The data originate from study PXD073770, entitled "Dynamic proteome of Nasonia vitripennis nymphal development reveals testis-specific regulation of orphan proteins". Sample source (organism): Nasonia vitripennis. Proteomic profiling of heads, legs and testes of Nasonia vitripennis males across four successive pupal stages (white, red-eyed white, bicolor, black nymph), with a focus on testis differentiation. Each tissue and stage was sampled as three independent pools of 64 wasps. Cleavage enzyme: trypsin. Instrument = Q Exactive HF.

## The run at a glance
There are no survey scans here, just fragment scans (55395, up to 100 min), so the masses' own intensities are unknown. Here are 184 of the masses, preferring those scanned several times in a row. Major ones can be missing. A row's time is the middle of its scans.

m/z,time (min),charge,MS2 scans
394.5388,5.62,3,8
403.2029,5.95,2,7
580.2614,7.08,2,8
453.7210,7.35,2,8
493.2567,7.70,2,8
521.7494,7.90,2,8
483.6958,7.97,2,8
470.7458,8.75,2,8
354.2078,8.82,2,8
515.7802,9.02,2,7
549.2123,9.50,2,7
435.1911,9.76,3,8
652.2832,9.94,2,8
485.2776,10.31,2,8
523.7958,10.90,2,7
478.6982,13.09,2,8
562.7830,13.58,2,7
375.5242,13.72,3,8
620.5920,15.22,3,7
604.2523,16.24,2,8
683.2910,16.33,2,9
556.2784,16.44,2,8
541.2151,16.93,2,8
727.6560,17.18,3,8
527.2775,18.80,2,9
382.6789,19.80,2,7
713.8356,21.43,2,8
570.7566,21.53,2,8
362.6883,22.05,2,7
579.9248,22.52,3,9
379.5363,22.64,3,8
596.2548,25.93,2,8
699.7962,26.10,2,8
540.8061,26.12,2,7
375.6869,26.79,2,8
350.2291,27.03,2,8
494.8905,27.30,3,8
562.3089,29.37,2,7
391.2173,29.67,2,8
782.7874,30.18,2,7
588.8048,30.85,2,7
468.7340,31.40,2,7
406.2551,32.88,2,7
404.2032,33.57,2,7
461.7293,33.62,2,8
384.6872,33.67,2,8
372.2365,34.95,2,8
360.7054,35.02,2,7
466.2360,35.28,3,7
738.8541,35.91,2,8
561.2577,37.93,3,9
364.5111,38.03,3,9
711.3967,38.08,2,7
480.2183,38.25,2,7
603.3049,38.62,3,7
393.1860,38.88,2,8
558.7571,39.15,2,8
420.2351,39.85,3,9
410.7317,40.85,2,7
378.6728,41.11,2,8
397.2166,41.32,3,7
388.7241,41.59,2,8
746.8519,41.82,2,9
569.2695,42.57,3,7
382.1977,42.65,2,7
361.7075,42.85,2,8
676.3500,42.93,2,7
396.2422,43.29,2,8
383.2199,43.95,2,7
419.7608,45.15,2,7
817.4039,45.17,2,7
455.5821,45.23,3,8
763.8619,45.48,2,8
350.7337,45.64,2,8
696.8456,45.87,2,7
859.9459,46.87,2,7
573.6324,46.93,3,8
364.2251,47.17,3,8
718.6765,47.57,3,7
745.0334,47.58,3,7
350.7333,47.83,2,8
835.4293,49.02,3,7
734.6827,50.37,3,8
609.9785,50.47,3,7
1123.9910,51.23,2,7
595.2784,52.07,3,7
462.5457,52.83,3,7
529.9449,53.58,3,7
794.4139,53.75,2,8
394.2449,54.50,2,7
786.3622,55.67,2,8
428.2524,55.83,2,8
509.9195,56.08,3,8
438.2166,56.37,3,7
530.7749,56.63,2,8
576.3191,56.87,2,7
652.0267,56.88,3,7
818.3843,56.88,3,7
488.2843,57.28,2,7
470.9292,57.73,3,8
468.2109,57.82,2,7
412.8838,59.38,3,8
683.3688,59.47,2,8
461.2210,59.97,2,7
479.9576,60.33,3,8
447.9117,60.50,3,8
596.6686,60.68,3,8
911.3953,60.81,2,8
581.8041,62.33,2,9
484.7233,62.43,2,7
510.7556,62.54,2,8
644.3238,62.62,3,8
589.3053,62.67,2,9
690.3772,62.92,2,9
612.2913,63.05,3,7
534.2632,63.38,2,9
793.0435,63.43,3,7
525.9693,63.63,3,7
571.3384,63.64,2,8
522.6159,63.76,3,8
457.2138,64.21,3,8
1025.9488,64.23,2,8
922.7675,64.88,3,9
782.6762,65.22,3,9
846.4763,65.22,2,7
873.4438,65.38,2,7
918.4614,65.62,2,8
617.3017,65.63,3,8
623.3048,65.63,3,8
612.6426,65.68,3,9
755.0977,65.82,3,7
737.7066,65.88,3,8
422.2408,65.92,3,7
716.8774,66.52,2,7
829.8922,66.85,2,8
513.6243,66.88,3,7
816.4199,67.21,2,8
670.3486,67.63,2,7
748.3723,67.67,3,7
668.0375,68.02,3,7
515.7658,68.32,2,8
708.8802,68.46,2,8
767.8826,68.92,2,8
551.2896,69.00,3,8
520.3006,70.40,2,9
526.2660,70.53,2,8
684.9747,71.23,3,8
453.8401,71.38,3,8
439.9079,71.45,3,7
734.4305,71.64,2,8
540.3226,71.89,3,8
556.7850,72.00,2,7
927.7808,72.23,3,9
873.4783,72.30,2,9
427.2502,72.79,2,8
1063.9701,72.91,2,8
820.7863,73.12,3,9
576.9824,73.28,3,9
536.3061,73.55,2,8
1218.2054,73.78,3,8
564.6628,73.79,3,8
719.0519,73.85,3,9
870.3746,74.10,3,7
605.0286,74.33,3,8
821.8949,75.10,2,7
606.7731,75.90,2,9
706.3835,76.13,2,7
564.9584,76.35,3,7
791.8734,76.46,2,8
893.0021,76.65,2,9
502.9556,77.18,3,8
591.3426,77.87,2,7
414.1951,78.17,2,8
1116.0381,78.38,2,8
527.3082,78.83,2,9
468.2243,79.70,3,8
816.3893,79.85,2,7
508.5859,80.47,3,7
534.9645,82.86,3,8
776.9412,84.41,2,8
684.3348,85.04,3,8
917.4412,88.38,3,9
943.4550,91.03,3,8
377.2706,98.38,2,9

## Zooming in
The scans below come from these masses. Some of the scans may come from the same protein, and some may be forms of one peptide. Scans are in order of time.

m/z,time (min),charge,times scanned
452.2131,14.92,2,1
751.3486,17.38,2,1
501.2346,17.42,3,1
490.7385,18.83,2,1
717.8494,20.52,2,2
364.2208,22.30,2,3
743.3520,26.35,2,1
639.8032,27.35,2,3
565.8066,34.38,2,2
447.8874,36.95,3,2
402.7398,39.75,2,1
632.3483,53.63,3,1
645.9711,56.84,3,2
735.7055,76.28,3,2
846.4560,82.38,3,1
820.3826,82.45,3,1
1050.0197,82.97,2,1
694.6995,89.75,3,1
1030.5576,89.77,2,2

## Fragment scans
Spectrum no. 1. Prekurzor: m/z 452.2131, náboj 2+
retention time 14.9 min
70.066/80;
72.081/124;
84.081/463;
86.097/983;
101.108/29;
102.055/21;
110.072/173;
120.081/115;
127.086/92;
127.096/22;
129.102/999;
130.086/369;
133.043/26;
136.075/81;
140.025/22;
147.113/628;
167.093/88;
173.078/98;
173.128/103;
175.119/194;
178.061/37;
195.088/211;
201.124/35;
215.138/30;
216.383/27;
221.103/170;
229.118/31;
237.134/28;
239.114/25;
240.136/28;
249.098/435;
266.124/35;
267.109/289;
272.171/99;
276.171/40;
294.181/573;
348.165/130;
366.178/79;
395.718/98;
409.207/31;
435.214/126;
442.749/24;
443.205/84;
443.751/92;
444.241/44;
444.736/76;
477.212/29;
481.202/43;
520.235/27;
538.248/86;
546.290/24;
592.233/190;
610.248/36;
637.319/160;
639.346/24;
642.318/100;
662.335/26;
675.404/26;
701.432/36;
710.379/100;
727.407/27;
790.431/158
Best hit: EHVEDFK
Confidence: 0.99
Competing matches: none found
Peak assignments:
ion	m/z
y1+ +K	147.113
y2+ +F	294.181
y3+ +D	409.207
y4+ +E	538.248
y5+ +V	637.319
b2+ +EH	267.109
b3+ +V	366.178
b5+ +ED	610.248
y1-H2O+	129.102
y1-NH3+	130.086
y2-H2O+	276.171
y4-H2O+	520.235
b2-H2O+	249.098
b3-H2O+	348.165
b4-H2O+	477.212
b5-H2O+	592.233
a1+	102.055
a2+	239.114
p-H2O++	443.205
int. VE-CO	201.124
int. VE	229.118
int. HV	237.134
int. HVED	481.202
immonium V	72.081
immonium K-NH3	84.081
immonium K	101.108
immonium H	110.072
immonium F	120.081

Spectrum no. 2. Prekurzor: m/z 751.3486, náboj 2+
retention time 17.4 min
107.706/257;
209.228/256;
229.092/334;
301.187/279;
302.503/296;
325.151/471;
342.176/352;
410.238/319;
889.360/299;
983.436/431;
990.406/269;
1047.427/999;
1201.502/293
Best hit: LNGGLGTSM[+15.9949]GC[+57.0215]HGPK
Confidence: 0.90
Competing matches: none found
Peak assignments:
ion	m/z
y3+ +GPK	301.187
y8+	889.360
y9+ +T	990.406
y10+ +G	1047.427
b4+	342.176
b12+	1201.502
y10-CH4SO+	983.436
b4-NH3+	325.151
int. NGG	229.092

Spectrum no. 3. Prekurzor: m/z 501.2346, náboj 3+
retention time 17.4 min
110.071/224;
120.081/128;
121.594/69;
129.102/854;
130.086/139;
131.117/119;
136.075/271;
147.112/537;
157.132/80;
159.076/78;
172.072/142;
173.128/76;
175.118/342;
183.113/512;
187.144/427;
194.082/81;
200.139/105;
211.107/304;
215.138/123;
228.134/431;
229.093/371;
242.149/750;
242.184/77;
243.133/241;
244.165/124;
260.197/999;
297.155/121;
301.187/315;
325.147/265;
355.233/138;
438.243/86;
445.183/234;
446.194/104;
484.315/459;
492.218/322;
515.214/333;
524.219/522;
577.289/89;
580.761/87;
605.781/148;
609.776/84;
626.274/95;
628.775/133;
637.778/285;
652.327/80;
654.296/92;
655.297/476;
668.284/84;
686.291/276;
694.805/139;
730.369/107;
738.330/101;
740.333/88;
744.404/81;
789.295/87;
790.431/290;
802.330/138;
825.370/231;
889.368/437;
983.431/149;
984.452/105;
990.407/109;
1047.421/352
The same neutral mass as scan 2, in a different charge state and at about the same time. Shared peaks include that scan's y3+, y8+, y9+ and y10+.
Best hit: LNGGLGTSM[+15.9949]GC[+57.0215]HGPK
Confidence: 0.99
Competing matches: none found
Peak assignments:
ion	m/z
y1+ +K	147.112
y2+ +P	244.165
y3+ +G	301.187
y4+ +H	438.243
y6+ +GC[+57.0215]	655.297
y7+ +M[+15.9949]	802.330
y8+ +S	889.368
y8++	445.183
y9+ +T	990.407
y10+ +G	1047.421
y10++	524.219
y11++ +L	580.761
y13++ +GG	637.778
y14++ +N	694.805
b2+ +LN	228.134
y1-H2O+	129.102
y1-NH3+	130.086
y7-CH4SO+	738.330
y8-CH4SO+	825.370
y10-CH4SO+	983.431
y10-CH4SO++	492.218
y10-H2O++	515.214
y13-CH4SO++	605.781
y13-H2O++	628.775
y14-NH3++	686.291
b2-NH3+	211.107
b4-NH3+	325.147
a2+	200.139
int. GT	159.076
int. NG	172.072
int. NGG	229.093
immonium H	110.071

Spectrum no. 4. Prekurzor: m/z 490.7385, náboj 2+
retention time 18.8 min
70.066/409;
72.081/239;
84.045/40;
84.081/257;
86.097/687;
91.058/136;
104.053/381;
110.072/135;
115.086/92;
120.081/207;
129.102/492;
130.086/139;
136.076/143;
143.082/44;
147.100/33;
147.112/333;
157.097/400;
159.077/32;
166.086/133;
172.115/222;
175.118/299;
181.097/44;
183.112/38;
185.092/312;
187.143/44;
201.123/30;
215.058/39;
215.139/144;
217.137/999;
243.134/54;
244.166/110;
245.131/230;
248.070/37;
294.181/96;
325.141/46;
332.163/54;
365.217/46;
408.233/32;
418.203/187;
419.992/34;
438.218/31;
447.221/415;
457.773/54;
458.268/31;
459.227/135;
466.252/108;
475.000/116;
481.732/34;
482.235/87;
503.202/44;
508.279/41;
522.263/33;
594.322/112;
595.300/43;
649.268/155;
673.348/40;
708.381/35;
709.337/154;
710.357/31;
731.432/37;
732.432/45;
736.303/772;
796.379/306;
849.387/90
Best hit: SPSDTQAFK
Confidence: 0.99
Competing matches: none found
Peak assignments:
ion	m/z
y1+ +K	147.112
y2+ +F	294.181
y3+ +A	365.217
y5+ +TQ	594.322
y7+ +SD	796.379
y8++ +P	447.221
b2+ +SP	185.092
y1-H2O+	129.102
y1-NH3+	130.086
y8-H2O++	438.218
a2+	157.097
p-H2O++	481.732
immonium P	70.066
immonium Q-NH3	84.045
immonium K-NH3	84.081
immonium F	120.081

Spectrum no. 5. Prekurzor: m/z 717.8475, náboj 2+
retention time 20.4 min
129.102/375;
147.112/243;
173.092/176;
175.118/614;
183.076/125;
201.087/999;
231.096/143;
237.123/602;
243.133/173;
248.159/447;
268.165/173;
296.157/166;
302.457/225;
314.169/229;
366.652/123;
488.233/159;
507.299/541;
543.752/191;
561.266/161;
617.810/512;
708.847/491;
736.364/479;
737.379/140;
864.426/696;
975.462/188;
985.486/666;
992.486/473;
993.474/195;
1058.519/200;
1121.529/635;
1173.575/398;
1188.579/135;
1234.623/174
Best hit: EAIEQQNDGFKR
Confidence: 0.90
Competing matches: none found
Peak assignments:
ion	m/z
y1+ +R	175.118
y4+ +GFK	507.299
y6+ +ND	736.364
y7+ +Q	864.426
y8+ +Q	992.486
y9+ +E	1121.529
y9++	561.266
y10+ +I	1234.623
y10++	617.810
b2+ +EA	201.087
b3+ +I	314.169
y8-NH3+	975.462
y8-NH3++	488.233
b2-H2O+	183.076
b3-H2O+	296.157
a2+	173.092
p-H2O++	708.847
int. IE	243.133

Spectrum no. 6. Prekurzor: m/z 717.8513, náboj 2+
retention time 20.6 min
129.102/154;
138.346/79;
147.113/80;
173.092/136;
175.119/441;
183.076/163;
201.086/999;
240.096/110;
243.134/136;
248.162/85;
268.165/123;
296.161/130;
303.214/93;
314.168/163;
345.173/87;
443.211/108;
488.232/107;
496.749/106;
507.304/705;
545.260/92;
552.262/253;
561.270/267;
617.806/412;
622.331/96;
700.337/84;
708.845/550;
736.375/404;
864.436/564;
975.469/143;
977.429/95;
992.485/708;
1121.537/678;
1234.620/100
Same precursor as scan 5 and at about the same time. Shared peaks include that scan's y4+, y6+, y7+, y8+, y9+, y9++, y10+ and y10++.
Best hit: EAIEQQNDGFKR
Confidence: 0.99
Competing matches: none found
Peak assignments:
ion	m/z
y1+ +R	175.119
y2+ +K	303.214
y4+ +GF	507.304
y5+ +D	622.331
y6+ +N	736.375
y7+ +Q	864.436
y8+ +Q	992.485
y8++	496.749
y9+ +E	1121.537
y9++	561.270
y10+ +I	1234.620
y10++	617.806
b2+ +EA	201.086
b3+ +I	314.168
b4+ +E	443.211
y8-NH3+	975.469
y8-NH3++	488.232
y9-H2O++	552.262
b2-H2O+	183.076
b3-H2O+	296.161
a2+	173.092
p-H2O++	708.845
int. IE	243.134

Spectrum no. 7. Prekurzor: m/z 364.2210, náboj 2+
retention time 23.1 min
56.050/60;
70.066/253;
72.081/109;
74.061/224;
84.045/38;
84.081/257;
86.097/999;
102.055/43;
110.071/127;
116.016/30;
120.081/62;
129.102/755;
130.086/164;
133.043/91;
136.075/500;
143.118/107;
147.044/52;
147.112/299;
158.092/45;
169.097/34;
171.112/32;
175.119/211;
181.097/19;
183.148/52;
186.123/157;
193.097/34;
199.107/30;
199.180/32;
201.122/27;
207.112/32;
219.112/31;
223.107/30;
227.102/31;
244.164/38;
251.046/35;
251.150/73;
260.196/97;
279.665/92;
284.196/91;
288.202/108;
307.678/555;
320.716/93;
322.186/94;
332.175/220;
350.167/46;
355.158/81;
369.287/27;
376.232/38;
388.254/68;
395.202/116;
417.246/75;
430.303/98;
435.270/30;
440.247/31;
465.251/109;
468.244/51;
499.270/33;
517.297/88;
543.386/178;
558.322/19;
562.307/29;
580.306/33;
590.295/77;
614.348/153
Best hit: LPEGAIK
Confidence: 0.99
Competing matches: none found
Peak assignments:
ion	m/z
y1+ +K	147.112
y2+ +I	260.196
y4+ +GA	388.254
y5+ +E	517.297
y6+ +P	614.348
y6++	307.678
b5+	468.244
y1-H2O+	129.102
y1-NH3+	130.086
a2+	183.148
a5+	440.247
int. PEGA	355.158
immonium P	70.066
immonium E-H2O	84.045
immonium K-NH3	84.081
immonium L/I	86.097
immonium E	102.055

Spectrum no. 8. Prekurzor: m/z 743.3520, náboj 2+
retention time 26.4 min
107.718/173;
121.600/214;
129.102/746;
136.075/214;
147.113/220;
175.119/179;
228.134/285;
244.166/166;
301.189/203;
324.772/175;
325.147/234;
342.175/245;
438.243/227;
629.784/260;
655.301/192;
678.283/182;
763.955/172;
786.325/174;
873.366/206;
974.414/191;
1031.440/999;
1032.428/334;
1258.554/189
Compared with scan 3, the neutral mass is about 15.99 Da lighter. Shared peaks include scan 3's b2+, y1+, y2+, y3+, y4+ and y6+. Moved by the same mass, divided by the ion's charge: that scan's y7+ to 786.325, y8+ to 873.366, y9+ to 974.414, y10+ to 1031.440, y13++ to 629.784.
Best hit: LNGGLGTSMGC[+57.0215]HGPK
Confidence: 0.99
Competing matches: none found
Peak assignments:
ion	m/z
y1+ +K	147.113
y2+ +P	244.166
y3+ +G	301.189
y4+ +H	438.243
y6+ +GC[+57.0215]	655.301
y7+ +M	786.325
y8+ +S	873.366
y9+ +T	974.414
y10+ +G	1031.440
y13+ +GGL	1258.554
y13++	629.784
b2+ +LN	228.134
b4+ +GG	342.175
y1-H2O+	129.102
y14-NH3++	678.283
b4-NH3+	325.147

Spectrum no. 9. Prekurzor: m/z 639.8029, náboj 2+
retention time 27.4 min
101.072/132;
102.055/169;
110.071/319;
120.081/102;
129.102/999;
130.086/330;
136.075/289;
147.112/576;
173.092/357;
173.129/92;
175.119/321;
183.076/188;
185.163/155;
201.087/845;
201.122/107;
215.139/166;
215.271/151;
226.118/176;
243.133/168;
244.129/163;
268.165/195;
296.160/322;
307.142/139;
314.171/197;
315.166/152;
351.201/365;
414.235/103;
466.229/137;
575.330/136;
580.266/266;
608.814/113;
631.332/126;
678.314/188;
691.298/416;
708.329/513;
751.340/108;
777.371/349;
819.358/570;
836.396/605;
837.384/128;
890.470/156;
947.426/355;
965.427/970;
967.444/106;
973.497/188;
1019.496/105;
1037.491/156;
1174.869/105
Against scan 5, this peptide measures about 156.09 Da lighter. Recurring here: scan 5's b2+ and b3+. Moved by the same mass: that scan's y4+ to 351.201 (y3+ here), y6+ to 580.266 (y5+ here), y7+ to 708.329 (y6+ here), y8+ to 836.396 (y7+ here), y9+ to 965.427 (y8+ here).
Best hit: EAIEQQNDGFK
Confidence: 0.99
Competing matches: none found
Peak assignments:
ion	m/z
y1+ +K	147.112
y3+ +GF	351.201
y4+ +D	466.229
y5+ +N	580.266
y6+ +Q	708.329
y7+ +Q	836.396
y8+ +E	965.427
b2+ +EA	201.087
b3+ +I	314.171
y1-H2O+	129.102
y1-NH3+	130.086
y6-NH3+	691.298
y7-NH3+	819.358
y8-H2O+	947.426
b2-H2O+	183.076
b3-H2O+	296.160
a1+	102.055
a2+	173.092
int. IE-CO	215.139
int. IE	243.133
immonium Q	101.072
immonium F	120.081

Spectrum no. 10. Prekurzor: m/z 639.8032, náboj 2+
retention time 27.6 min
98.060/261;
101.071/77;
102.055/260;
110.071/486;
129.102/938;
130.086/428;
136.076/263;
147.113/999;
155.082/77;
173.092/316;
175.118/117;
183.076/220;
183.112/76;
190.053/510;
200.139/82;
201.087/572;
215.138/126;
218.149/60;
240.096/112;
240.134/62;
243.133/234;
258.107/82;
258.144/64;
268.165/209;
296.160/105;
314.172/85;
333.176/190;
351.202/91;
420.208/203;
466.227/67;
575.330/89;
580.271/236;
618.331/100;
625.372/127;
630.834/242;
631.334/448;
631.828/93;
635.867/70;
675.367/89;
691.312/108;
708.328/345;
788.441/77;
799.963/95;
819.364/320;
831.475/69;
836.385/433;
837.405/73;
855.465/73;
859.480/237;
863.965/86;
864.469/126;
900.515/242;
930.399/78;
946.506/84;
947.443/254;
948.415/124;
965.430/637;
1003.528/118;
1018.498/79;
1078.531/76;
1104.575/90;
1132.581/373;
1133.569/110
The same precursor as scan 9 and at about the same time. Shared peaks include scan 9's b3+, y1+, y3+, y4+, y5+, y6+, y7+ and y8+.
Best hit: EAIEQQNDGFK
Confidence: 0.99
Competing matches: none found
Peak assignments:
ion	m/z
y1+ +K	147.113
y3+ +GF	351.202
y4+ +D	466.227
y5+ +N	580.271
y6+ +Q	708.328
y7+ +Q	836.385
y8+ +E	965.430
b2+ +EA	201.087
b3+ +I	314.172
y1-H2O+	129.102
y1-NH3+	130.086
y6-NH3+	691.312
y7-NH3+	819.364
y8-NH3+	948.415
b2-H2O+	183.076
b3-H2O+	296.160
a1+	102.055
a2+	173.092
int. IE-CO	215.138
int. EQ-H2O	240.096
int. IE	243.133
int. EQ	258.107
immonium Q	101.071
Looks chimeric with: RLQLNYASGEK (2+, m/z 639.84): y3+ 333.176, y4+ 420.208, b5+ 625.372, b6+ 788.441, b7+ 859.480, b8+ 946.506, b9+ 1003.528

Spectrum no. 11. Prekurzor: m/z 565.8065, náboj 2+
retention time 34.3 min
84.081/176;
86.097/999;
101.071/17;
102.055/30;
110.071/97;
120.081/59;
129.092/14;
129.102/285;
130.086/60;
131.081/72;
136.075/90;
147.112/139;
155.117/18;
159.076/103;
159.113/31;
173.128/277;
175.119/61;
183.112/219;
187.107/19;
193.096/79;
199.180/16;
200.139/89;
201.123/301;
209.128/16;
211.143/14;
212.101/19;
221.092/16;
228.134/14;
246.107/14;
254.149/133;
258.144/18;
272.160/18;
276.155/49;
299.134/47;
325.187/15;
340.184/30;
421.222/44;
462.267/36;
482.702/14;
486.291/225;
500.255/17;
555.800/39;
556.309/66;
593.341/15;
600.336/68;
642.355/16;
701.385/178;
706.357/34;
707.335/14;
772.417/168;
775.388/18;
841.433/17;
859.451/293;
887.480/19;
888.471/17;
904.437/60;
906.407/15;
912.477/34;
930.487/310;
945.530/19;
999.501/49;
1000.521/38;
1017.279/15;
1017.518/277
Best hit: ISASATNPLEK
Confidence: 0.99
Competing matches: none found
Peak assignments:
ion	m/z
y1+ +K	147.112
y2+ +E	276.155
y4+ +PL	486.291
y5+ +N	600.336
y6+ +T	701.385
y7+ +A	772.417
y8+ +S	859.451
y9+ +A	930.487
y10+ +S	1017.518
b2+ +IS	201.123
b3+ +A	272.160
y1-H2O+	129.102
y1-NH3+	130.086
y2-H2O+	258.144
y8-H2O+	841.433
y8-H2O++	421.222
y9-H2O+	912.477
y10-H2O+	999.501
y10-H2O++	500.255
b2-H2O+	183.112
b3-H2O+	254.149
a2+	173.128
int. SA-CO	131.081
int. SA	159.076
int. PL	211.143
int. NP	212.101
int. SAS	246.107
int. NPL	325.187
int. PLE	340.184
immonium K-NH3	84.081
immonium L/I	86.097
immonium E	102.055

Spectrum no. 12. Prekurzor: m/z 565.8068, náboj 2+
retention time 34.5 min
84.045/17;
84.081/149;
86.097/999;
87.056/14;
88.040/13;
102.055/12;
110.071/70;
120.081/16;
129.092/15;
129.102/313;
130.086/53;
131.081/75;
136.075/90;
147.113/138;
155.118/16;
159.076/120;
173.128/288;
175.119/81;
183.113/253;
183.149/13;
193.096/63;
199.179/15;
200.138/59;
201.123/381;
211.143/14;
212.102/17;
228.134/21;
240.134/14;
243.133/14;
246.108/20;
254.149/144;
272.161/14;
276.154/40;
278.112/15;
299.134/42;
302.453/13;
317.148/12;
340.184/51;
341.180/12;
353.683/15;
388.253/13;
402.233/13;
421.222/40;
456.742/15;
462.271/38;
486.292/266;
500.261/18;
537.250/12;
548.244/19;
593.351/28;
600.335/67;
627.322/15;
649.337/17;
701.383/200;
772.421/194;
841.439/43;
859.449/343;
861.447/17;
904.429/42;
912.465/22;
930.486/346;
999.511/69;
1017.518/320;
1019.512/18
The same precursor as scan 11 and at about the same time. Shared peaks include scan 11's y2+, y4+, y5+, y6+, y7+, y8+, y9+ and y10+.
Best hit: ISASATNPLEK
Confidence: 0.99
Competing matches: none found
Peak assignments:
ion	m/z
y1+ +K	147.113
y2+ +E	276.154
y4+ +PL	486.292
y5+ +N	600.335
y6+ +T	701.383
y7+ +A	772.421
y8+ +S	859.449
y9+ +A	930.486
y10+ +S	1017.518
b2+ +IS	201.123
b3+ +A	272.161
y1-H2O+	129.102
y1-NH3+	130.086
y8-H2O+	841.439
y8-H2O++	421.222
y9-H2O++	456.742
y10-H2O+	999.511
y10-H2O++	500.261
b2-H2O+	183.113
b3-H2O+	254.149
b4-H2O+	341.180
a2+	173.128
int. SA-CO	131.081
int. SA	159.076
int. PL-CO	183.149
int. PL	211.143
int. NP	212.102
int. LE	243.133
int. SAS	246.108
int. SASA	317.148
int. PLE	340.184
immonium E-H2O	84.045
immonium K-NH3	84.081
immonium L/I	86.097
immonium N	87.056
immonium E	102.055

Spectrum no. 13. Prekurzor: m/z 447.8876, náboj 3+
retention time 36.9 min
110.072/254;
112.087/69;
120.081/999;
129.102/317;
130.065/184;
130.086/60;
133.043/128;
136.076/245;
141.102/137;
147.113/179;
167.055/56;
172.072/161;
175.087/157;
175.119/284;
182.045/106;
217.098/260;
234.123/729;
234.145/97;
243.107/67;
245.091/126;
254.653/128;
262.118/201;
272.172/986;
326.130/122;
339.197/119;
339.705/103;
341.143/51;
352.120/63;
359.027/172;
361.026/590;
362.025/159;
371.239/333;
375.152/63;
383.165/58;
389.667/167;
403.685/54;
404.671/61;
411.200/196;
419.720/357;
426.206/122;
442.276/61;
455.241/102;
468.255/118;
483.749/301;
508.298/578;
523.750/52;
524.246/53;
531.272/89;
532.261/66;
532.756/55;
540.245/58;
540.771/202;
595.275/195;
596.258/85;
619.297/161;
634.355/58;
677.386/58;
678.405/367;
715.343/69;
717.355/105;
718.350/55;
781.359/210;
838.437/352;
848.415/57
Best hit: NFNGAC[+57.0215]GIHVPR
Confidence: 0.99
Competing matches: none found
Peak assignments:
ion	m/z
y1+ +R	175.119
y2+ +P	272.172
y3+ +V	371.239
y4+ +H	508.298
y4++	254.653
y6+ +GI	678.405
y6++	339.705
y7+ +C[+57.0215]	838.437
y7++	419.720
y8++ +A	455.241
y9++ +G	483.749
y10++ +N	540.771
b2+ +NF	262.118
y10-NH3++	532.261
b2-NH3+	245.091
a2+	234.123
int. NG	172.072
int. NGA	243.107
immonium H	110.072
immonium R-NH3	112.087
immonium F	120.081
immonium C(cam)	133.043

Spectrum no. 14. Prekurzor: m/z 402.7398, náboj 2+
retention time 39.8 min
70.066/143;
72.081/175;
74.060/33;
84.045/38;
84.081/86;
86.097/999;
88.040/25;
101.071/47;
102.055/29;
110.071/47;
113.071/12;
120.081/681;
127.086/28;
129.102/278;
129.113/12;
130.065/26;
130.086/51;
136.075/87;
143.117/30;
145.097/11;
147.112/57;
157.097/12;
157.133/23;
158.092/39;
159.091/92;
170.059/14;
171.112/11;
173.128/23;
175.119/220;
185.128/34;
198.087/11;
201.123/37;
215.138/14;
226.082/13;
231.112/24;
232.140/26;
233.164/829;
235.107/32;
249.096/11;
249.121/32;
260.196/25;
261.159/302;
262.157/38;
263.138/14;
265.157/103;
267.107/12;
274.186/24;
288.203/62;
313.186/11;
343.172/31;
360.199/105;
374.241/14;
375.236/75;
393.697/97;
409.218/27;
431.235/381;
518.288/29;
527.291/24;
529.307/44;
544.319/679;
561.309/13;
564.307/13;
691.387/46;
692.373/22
Best hit: LFLAQGR
Confidence: 0.99
Competing matches: none found
Peak assignments:
ion	m/z
y1+ +R	175.119
y2+ +G	232.140
y3+ +Q	360.199
y4+ +A	431.235
y5+ +L	544.319
y6+ +F	691.387
b2+ +LF	261.159
b3+ +L	374.241
y1-NH3+	158.092
y3-NH3+	343.172
y5-NH3+	527.291
a2+	233.164
int. LA-CO	157.133
int. LA	185.128
int. LAQ	313.186
immonium Q-NH3	84.045
immonium L/I	86.097
immonium Q	101.071
immonium F	120.081
immonium R	129.113

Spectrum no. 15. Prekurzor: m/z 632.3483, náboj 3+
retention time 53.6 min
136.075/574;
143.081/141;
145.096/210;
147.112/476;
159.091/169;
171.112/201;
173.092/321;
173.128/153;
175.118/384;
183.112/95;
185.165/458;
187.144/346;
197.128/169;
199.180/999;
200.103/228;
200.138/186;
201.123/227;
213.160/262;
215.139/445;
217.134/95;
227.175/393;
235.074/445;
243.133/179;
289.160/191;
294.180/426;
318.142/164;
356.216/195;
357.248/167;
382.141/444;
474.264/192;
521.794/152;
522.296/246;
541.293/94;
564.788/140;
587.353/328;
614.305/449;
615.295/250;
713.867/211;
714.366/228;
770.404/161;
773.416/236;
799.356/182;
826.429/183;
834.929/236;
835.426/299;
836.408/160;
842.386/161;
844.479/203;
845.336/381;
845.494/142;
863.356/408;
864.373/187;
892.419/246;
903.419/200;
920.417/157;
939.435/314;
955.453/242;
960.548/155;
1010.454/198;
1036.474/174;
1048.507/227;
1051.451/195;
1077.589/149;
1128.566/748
Best hit: LLEIAQVPKEHVEDFK
Confidence: 0.90
Competing matches: none found
Peak assignments:
ion	m/z
y1+ +K	147.112
y2+ +F	294.180
y7+	903.419
y9+ +PK	1128.566
y9++	564.788
y12++ +AQV	713.867
y13++ +I	770.404
y14++ +E	834.929
b2+ +LL	227.175
b3+ +E	356.216
a2+	199.180
y12++ isotope	714.366
y14++ isotope	835.426

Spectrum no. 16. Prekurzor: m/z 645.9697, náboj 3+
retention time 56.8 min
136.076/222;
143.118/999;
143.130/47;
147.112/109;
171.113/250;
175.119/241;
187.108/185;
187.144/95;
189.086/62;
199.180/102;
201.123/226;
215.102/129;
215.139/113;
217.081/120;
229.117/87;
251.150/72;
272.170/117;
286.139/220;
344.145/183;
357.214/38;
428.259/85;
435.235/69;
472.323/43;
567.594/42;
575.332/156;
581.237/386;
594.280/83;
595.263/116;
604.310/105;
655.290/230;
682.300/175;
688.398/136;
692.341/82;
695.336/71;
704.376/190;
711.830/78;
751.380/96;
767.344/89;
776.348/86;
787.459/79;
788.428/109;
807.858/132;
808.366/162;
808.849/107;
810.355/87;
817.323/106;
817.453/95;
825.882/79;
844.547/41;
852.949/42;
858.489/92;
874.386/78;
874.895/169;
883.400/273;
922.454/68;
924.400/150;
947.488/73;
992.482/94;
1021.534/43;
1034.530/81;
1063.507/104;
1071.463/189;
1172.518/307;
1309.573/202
Best hit: GIDVEIHTFNQSC[+57.0215]YPR
Confidence: 0.99
Competing matches: none found
Peak assignments:
ion	m/z
y1+ +R	175.119
y2+ +P	272.170
y3+ +Y	435.235
y4+ +C[+57.0215]	595.263
y5+ +S	682.300
y6+ +Q	810.355
y7+ +N	924.400
y8+ +F	1071.463
y9+ +T	1172.518
y10+ +H	1309.573
y10++	655.290
y11++ +I	711.830
y12++ +E	776.348
y13++ +V	825.882
y14++ +D	883.400
b2+ +GI	171.113
b3+ +D	286.139
y12-H2O++	767.344
y14-H2O++	874.386
y14-NH3++	874.895
a2+	143.118
int. DV-CO	187.108
int. ID-CO	201.123
int. DV	215.102
int. ID	229.117
int. IH	251.150
int. DVE	344.145
immonium Y	136.076

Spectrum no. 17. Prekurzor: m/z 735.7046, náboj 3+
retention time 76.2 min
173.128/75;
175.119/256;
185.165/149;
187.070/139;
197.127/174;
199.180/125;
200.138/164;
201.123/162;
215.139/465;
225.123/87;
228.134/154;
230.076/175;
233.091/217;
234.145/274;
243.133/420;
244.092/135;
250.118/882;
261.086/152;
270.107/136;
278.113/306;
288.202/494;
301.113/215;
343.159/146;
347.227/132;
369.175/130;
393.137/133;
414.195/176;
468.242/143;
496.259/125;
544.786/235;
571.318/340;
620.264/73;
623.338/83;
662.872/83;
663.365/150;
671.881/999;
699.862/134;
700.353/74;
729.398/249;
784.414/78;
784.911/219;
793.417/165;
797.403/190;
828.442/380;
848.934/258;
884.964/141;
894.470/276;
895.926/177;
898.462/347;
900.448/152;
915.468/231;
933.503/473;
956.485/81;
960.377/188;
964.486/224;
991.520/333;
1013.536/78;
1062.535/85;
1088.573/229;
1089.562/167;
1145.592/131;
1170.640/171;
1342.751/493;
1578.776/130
Best hit: NYDNLQDPGTEEIKQLLSK
Confidence: 0.90
Competing matches: none found
Peak assignments:
ion	m/z
y2+ +SK	234.145
y3+ +L	347.227
y12+	1342.751
y12++	671.881
y13++ +D	729.398
y14++ +Q	793.417
y17++ +DNL	964.486
b2+ +NY	278.113
b3+ +D	393.137
b5+ +NL	620.264
y12-H2O++	662.872
y12-NH3++	663.365
y14-H2O++	784.414
y14-NH3++	784.911
y16-NH3++	898.462
b2-NH3+	261.086
a2+	250.118
int. DPG	270.107
int. DNL	343.159

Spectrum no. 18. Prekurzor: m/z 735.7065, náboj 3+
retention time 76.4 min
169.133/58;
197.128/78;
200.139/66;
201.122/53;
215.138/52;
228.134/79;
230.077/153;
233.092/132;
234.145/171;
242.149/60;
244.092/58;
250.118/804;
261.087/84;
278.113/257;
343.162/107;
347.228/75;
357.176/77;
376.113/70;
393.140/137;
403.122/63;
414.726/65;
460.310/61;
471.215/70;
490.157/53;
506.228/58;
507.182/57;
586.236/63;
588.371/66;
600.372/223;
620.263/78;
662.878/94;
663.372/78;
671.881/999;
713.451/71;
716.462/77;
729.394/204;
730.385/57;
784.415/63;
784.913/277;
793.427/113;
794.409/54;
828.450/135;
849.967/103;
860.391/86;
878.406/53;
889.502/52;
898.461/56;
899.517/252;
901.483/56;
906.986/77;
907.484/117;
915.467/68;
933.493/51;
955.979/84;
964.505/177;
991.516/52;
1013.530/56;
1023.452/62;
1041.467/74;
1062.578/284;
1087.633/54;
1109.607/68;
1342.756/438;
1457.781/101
The same precursor as scan 17 and at about the same time. Shared peaks include scan 17's b5+, y2+, y3+, y12+, y12++, y13++, y14++ and y17++.
Best hit: NYDNLQDPGTEEIKQLLSK
Confidence: 0.99
Competing matches: none found
Peak assignments:
ion	m/z
y2+ +SK	234.145
y3+ +L	347.228
y4+ +L	460.310
y5+ +Q	588.371
y6+ +K	716.462
y9+ +EEI	1087.633
y12+ +PGT	1342.756
y12++	671.881
y13+ +D	1457.781
y13++	729.394
y14++ +Q	793.427
y15++ +L	849.967
y16++ +N	906.986
y17++ +D	964.505
b2+ +NY	278.113
b3+ +D	393.140
b4+ +N	507.182
b5+ +L	620.263
y12-H2O++	662.878
y12-NH3++	663.372
y14-H2O++	784.415
y14-NH3++	784.913
y17-NH3++	955.979
b2-NH3+	261.087
b3-NH3+	376.113
b4-NH3+	490.157
a2+	250.118
int. NL-CO	200.139
int. LS	201.122
int. NL	228.134
int. DN	230.077
int. LQ	242.149
int. QD	244.092
int. DNL	343.162
int. LQD	357.176
y16++ isotope	907.484

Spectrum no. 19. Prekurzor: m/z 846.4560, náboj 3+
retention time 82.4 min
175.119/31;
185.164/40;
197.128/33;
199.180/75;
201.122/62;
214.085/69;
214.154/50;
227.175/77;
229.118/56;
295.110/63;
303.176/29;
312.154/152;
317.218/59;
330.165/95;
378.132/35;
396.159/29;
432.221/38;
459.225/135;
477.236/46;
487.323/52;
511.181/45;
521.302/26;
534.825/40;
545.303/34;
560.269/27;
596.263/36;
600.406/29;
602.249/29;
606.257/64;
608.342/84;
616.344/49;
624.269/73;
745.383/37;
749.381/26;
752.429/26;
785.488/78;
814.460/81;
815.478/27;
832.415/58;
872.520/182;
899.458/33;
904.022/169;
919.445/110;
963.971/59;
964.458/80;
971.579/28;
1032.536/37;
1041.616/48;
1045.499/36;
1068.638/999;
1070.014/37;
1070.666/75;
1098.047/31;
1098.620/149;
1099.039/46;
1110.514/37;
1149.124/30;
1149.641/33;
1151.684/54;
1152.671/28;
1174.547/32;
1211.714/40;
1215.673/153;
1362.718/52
Best hit: LLLGPENTAQIEFLM[+15.9949]EVTDKTR via the M+3 peak
Confidence: 0.30
Competing matches: none found
Peak assignments:
ion	m/z
y1+ +R	175.119
y12++	749.381
y15++ +TAQ	899.458
y19++	1098.047
b2+ +LL	227.175
a2+	199.180

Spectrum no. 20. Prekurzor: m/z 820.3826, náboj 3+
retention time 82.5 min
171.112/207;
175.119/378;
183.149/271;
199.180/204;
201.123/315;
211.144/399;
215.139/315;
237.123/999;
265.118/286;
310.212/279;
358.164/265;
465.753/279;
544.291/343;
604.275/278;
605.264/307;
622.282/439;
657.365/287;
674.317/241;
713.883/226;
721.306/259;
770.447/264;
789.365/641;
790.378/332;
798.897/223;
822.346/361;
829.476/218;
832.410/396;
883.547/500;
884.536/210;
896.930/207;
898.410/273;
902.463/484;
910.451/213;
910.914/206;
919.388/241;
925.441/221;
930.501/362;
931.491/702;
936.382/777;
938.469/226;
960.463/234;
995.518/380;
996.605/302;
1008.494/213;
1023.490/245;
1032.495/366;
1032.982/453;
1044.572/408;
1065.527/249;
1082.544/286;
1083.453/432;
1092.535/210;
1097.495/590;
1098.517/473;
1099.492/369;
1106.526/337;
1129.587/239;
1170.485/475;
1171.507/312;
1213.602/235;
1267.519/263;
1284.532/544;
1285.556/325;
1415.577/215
Best hit: TYGSNVPLVLMNSFNTDDDTQK
Confidence: 0.99
Competing matches: none found
Peak assignments:
ion	m/z
y6+	721.306
y7+ +T	822.346
y8+ +N	936.382
y9+ +F	1083.453
y10+ +S	1170.485
y11+ +N	1284.532
y12+ +M	1415.577
b2+ +TY	265.118
b6+	622.282
b8+ +PL	832.410
b9+ +V	931.491
b10+ +L	1044.572
y11-NH3+	1267.519
y16-NH3++	910.914
y17-NH3++	960.463
b6-H2O+	604.275
b6-NH3+	605.264
a2+	237.123
int. VPL	310.212

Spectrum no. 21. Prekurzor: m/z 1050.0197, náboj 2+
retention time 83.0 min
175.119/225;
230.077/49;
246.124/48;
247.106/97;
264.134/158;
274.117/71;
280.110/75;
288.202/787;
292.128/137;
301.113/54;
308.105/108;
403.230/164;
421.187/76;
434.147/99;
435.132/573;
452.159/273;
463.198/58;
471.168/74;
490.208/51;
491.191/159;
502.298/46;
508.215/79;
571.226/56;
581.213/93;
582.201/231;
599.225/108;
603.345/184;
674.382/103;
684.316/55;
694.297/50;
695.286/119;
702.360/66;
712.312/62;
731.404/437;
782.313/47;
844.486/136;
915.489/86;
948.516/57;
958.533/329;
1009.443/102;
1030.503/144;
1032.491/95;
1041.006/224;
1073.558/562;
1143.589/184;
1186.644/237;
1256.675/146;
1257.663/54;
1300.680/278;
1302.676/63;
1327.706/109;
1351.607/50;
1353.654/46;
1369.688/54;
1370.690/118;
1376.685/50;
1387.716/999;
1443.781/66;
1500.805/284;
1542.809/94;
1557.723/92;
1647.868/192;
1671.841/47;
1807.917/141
Best hit: QYC[+57.0215]FISNIDNLGATVDLR
Confidence: 0.99
Competing matches: none found
Peak assignments:
ion	m/z
y1+ +R	175.119
y2+ +L	288.202
y3+ +D	403.230
y4+ +V	502.298
y5+ +T	603.345
y6+ +A	674.382
y7+ +G	731.404
y8+ +L	844.486
y9+ +N	958.533
y10+ +D	1073.558
y11+ +I	1186.644
y12+ +N	1300.680
y13+ +S	1387.716
y14+ +I	1500.805
y15+ +F	1647.868
b2+ +QY	292.128
b3+ +C[+57.0215]	452.159
b4+ +F	599.225
b5+ +I	712.312
y13-NH3+	1370.690
b2-H2O+	274.117
b3-H2O+	434.147
b3-NH3+	435.132
b4-H2O+	581.213
b4-NH3+	582.201
b5-H2O+	694.297
b5-NH3+	695.286
b6-NH3+	782.313
b8-NH3+	1009.443
b11-NH3+	1351.607
a2+	264.134
a5+	684.316
p-H2O++	1041.006
int. DN	230.077
int. C[+57.0215]F-CO	280.110
int. C[+57.0215]F	308.105
int. C[+57.0215]FI	421.187
int. YC[+57.0215]F	471.168

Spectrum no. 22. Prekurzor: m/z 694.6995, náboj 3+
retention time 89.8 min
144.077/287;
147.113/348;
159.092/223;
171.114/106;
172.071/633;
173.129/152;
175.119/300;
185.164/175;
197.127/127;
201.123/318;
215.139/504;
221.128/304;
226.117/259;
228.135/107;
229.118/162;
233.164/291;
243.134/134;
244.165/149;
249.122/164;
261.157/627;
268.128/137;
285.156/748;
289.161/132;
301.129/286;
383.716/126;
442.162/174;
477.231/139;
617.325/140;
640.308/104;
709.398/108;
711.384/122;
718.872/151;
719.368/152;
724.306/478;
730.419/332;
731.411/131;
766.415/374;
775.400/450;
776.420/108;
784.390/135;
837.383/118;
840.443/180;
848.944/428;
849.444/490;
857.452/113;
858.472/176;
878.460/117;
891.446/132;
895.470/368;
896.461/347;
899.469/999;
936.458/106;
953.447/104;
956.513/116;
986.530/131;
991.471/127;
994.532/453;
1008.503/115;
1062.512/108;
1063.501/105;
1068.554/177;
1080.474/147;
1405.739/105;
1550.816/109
Best hit: NGLTFLDLTVQQLENLNK with a sodium ion in place of a proton (+21.982 Da); the site is not settled
Confidence: 0.90
Competing matches: none found
Peak assignments:
ion	m/z
y1+ +K	147.113
y2+ +N	261.157
y5+ +ENL	617.325
y6+ +L	730.419
y7+ +Q	858.472
y8+ +Q	986.530
y12++	718.872
y13++ +L	775.400
y14++ +F	848.944
y15++ +T	899.469
b2+ +NG	172.071
b3+ +L	285.156
b8+	896.461
y7-H2O+	840.443
y9-NH3+	1068.554
y13-H2O++	766.415
b3-NH3+	268.128
a2+	144.077
int. GL	171.114
int. TV-CO	173.129
int. LT-H2O	197.127
int. TV	201.123
int. LT	215.139
int. TF-CO	221.128
int. VQ	228.135
int. LE	243.134
int. TF	249.122
y12++ isotope	719.368
y14++ isotope	849.444

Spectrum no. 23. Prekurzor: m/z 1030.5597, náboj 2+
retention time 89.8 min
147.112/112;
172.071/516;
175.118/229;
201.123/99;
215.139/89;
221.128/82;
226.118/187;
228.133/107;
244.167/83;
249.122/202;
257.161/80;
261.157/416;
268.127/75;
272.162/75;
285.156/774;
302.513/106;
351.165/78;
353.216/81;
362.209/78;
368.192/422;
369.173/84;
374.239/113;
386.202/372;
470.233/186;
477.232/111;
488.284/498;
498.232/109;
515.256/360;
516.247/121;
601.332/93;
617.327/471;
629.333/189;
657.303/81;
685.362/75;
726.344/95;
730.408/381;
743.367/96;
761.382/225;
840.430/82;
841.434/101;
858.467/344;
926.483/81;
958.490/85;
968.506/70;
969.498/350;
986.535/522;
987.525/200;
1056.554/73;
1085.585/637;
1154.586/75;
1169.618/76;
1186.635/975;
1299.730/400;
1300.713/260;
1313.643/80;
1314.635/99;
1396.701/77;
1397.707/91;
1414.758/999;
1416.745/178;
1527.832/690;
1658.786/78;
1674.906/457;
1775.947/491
Compared with scan 22, the neutral mass is about 21.97 Da lighter. Shared peaks include scan 22's b2+, b3+, y1+, y2+, y5+, y6+, y7+ and y8+.
Best hit: NGLTFLDLTVQQLENLNK
Confidence: 0.99
Competing matches: none found
Peak assignments:
ion	m/z
y1+ +K	147.112
y2+ +N	261.157
y3+ +L	374.239
y4+ +N	488.284
y5+ +E	617.327
y6+ +L	730.408
y7+ +Q	858.467
y8+ +Q	986.535
y9+ +V	1085.585
y10+ +T	1186.635
y11+ +L	1299.730
y12+ +D	1414.758
y13+ +L	1527.832
y14+ +F	1674.906
y15+ +T	1775.947
b2+ +NG	172.071
b3+ +L	285.156
b4+ +T	386.202
b7+ +FLD	761.382
y7-NH3+	841.434
y8-H2O+	968.506
y8-NH3+	969.498
y10-NH3+	1169.618
y12-NH3+	1397.707
b3-NH3+	268.127
b4-H2O+	368.192
b4-NH3+	369.173
b5-H2O+	515.256
b5-NH3+	516.247
b6-NH3+	629.333
b7-H2O+	743.367
b9-NH3+	958.490
a3+	257.161
int. TV	201.123
int. LT	215.139
int. TF-CO	221.128
int. VQ	228.133
int. TF	249.122
int. GLT	272.162
int. LTF	362.209
int. TFLD	477.232

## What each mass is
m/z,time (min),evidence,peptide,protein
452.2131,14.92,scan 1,EHVEDFK,UTP--glucose-1-phosphate uridylyltransferase (A0A7M7GF71)
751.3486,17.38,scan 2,LNGGLGTSM[+15.9949]GC[+57.0215]HGPK,UTP--glucose-1-phosphate uridylyltransferase (A0A7M7GF71)
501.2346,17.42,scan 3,LNGGLGTSM[+15.9949]GC[+57.0215]HGPK,UTP--glucose-1-phosphate uridylyltransferase (A0A7M7GF71)
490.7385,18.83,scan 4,SPSDTQAFK,UTP--glucose-1-phosphate uridylyltransferase (A0A7M7GF71)
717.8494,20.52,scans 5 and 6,EAIEQQNDGFKR,UTP--glucose-1-phosphate uridylyltransferase (A0A7M7GF71)
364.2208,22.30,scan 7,LPEGAIK,UTP--glucose-1-phosphate uridylyltransferase (A0A7M7GF71)
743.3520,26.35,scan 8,LNGGLGTSMGC[+57.0215]HGPK,UTP--glucose-1-phosphate uridylyltransferase (A0A7M7GF71)
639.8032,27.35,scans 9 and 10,EAIEQQNDGFK,UTP--glucose-1-phosphate uridylyltransferase (A0A7M7GF71)
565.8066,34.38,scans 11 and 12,ISASATNPLEK,UTP--glucose-1-phosphate uridylyltransferase (A0A7M7GF71)
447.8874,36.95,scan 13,NFNGAC[+57.0215]GIHVPR,UTP--glucose-1-phosphate uridylyltransferase (A0A7M7GF71)
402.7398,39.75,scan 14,LFLAQGR,UTP--glucose-1-phosphate uridylyltransferase (A0A7M7GF71)
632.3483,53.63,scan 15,LLEIAQVPKEHVEDFK,UTP--glucose-1-phosphate uridylyltransferase (A0A7M7GF71)
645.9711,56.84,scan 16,GIDVEIHTFNQSC[+57.0215]YPR,UTP--glucose-1-phosphate uridylyltransferase (A0A7M7GF71)
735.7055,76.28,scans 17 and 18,NYDNLQDPGTEEIKQLLSK,UTP--glucose-1-phosphate uridylyltransferase (A0A7M7GF71)
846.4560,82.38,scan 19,LLLGPENTAQIEFLM[+15.9949]EVTDKTR via the M+3 peak (only a guess),"UTP--glucose-1-phosphate uridylyltransferase (A0A7M7GF71), if the peptide is right"
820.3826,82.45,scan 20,TYGSNVPLVLMNSFNTDDDTQK,UTP--glucose-1-phosphate uridylyltransferase (A0A7M7GF71)
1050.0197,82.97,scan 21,QYC[+57.0215]FISNIDNLGATVDLR,UTP--glucose-1-phosphate uridylyltransferase (A0A7M7GF71)
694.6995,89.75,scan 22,NGLTFLDLTVQQLENLNK with a sodium ion in place of a proton (+21.982 Da); the site is not settled,UTP--glucose-1-phosphate uridylyltransferase (A0A7M7GF71)
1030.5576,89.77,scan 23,NGLTFLDLTVQQLENLNK,UTP--glucose-1-phosphate uridylyltransferase (A0A7M7GF71)

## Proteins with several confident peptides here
- Scans 1, 2, 3, 4, 5, 6, 7, 8, 9, 10, 11, 12, 13, 14, 15, 16, 17, 18, 20, 21, 22 and 23: 15 peptides of UTP--glucose-1-phosphate uridylyltransferase (100122586, A0A7M7GF71). These scans cover residues 16-24, 42-64, 85-110, 116-130, 137-176, 183-198, 240-264, 306-321 and 380-391 of its 511 residues. Scan 19 may belong here too.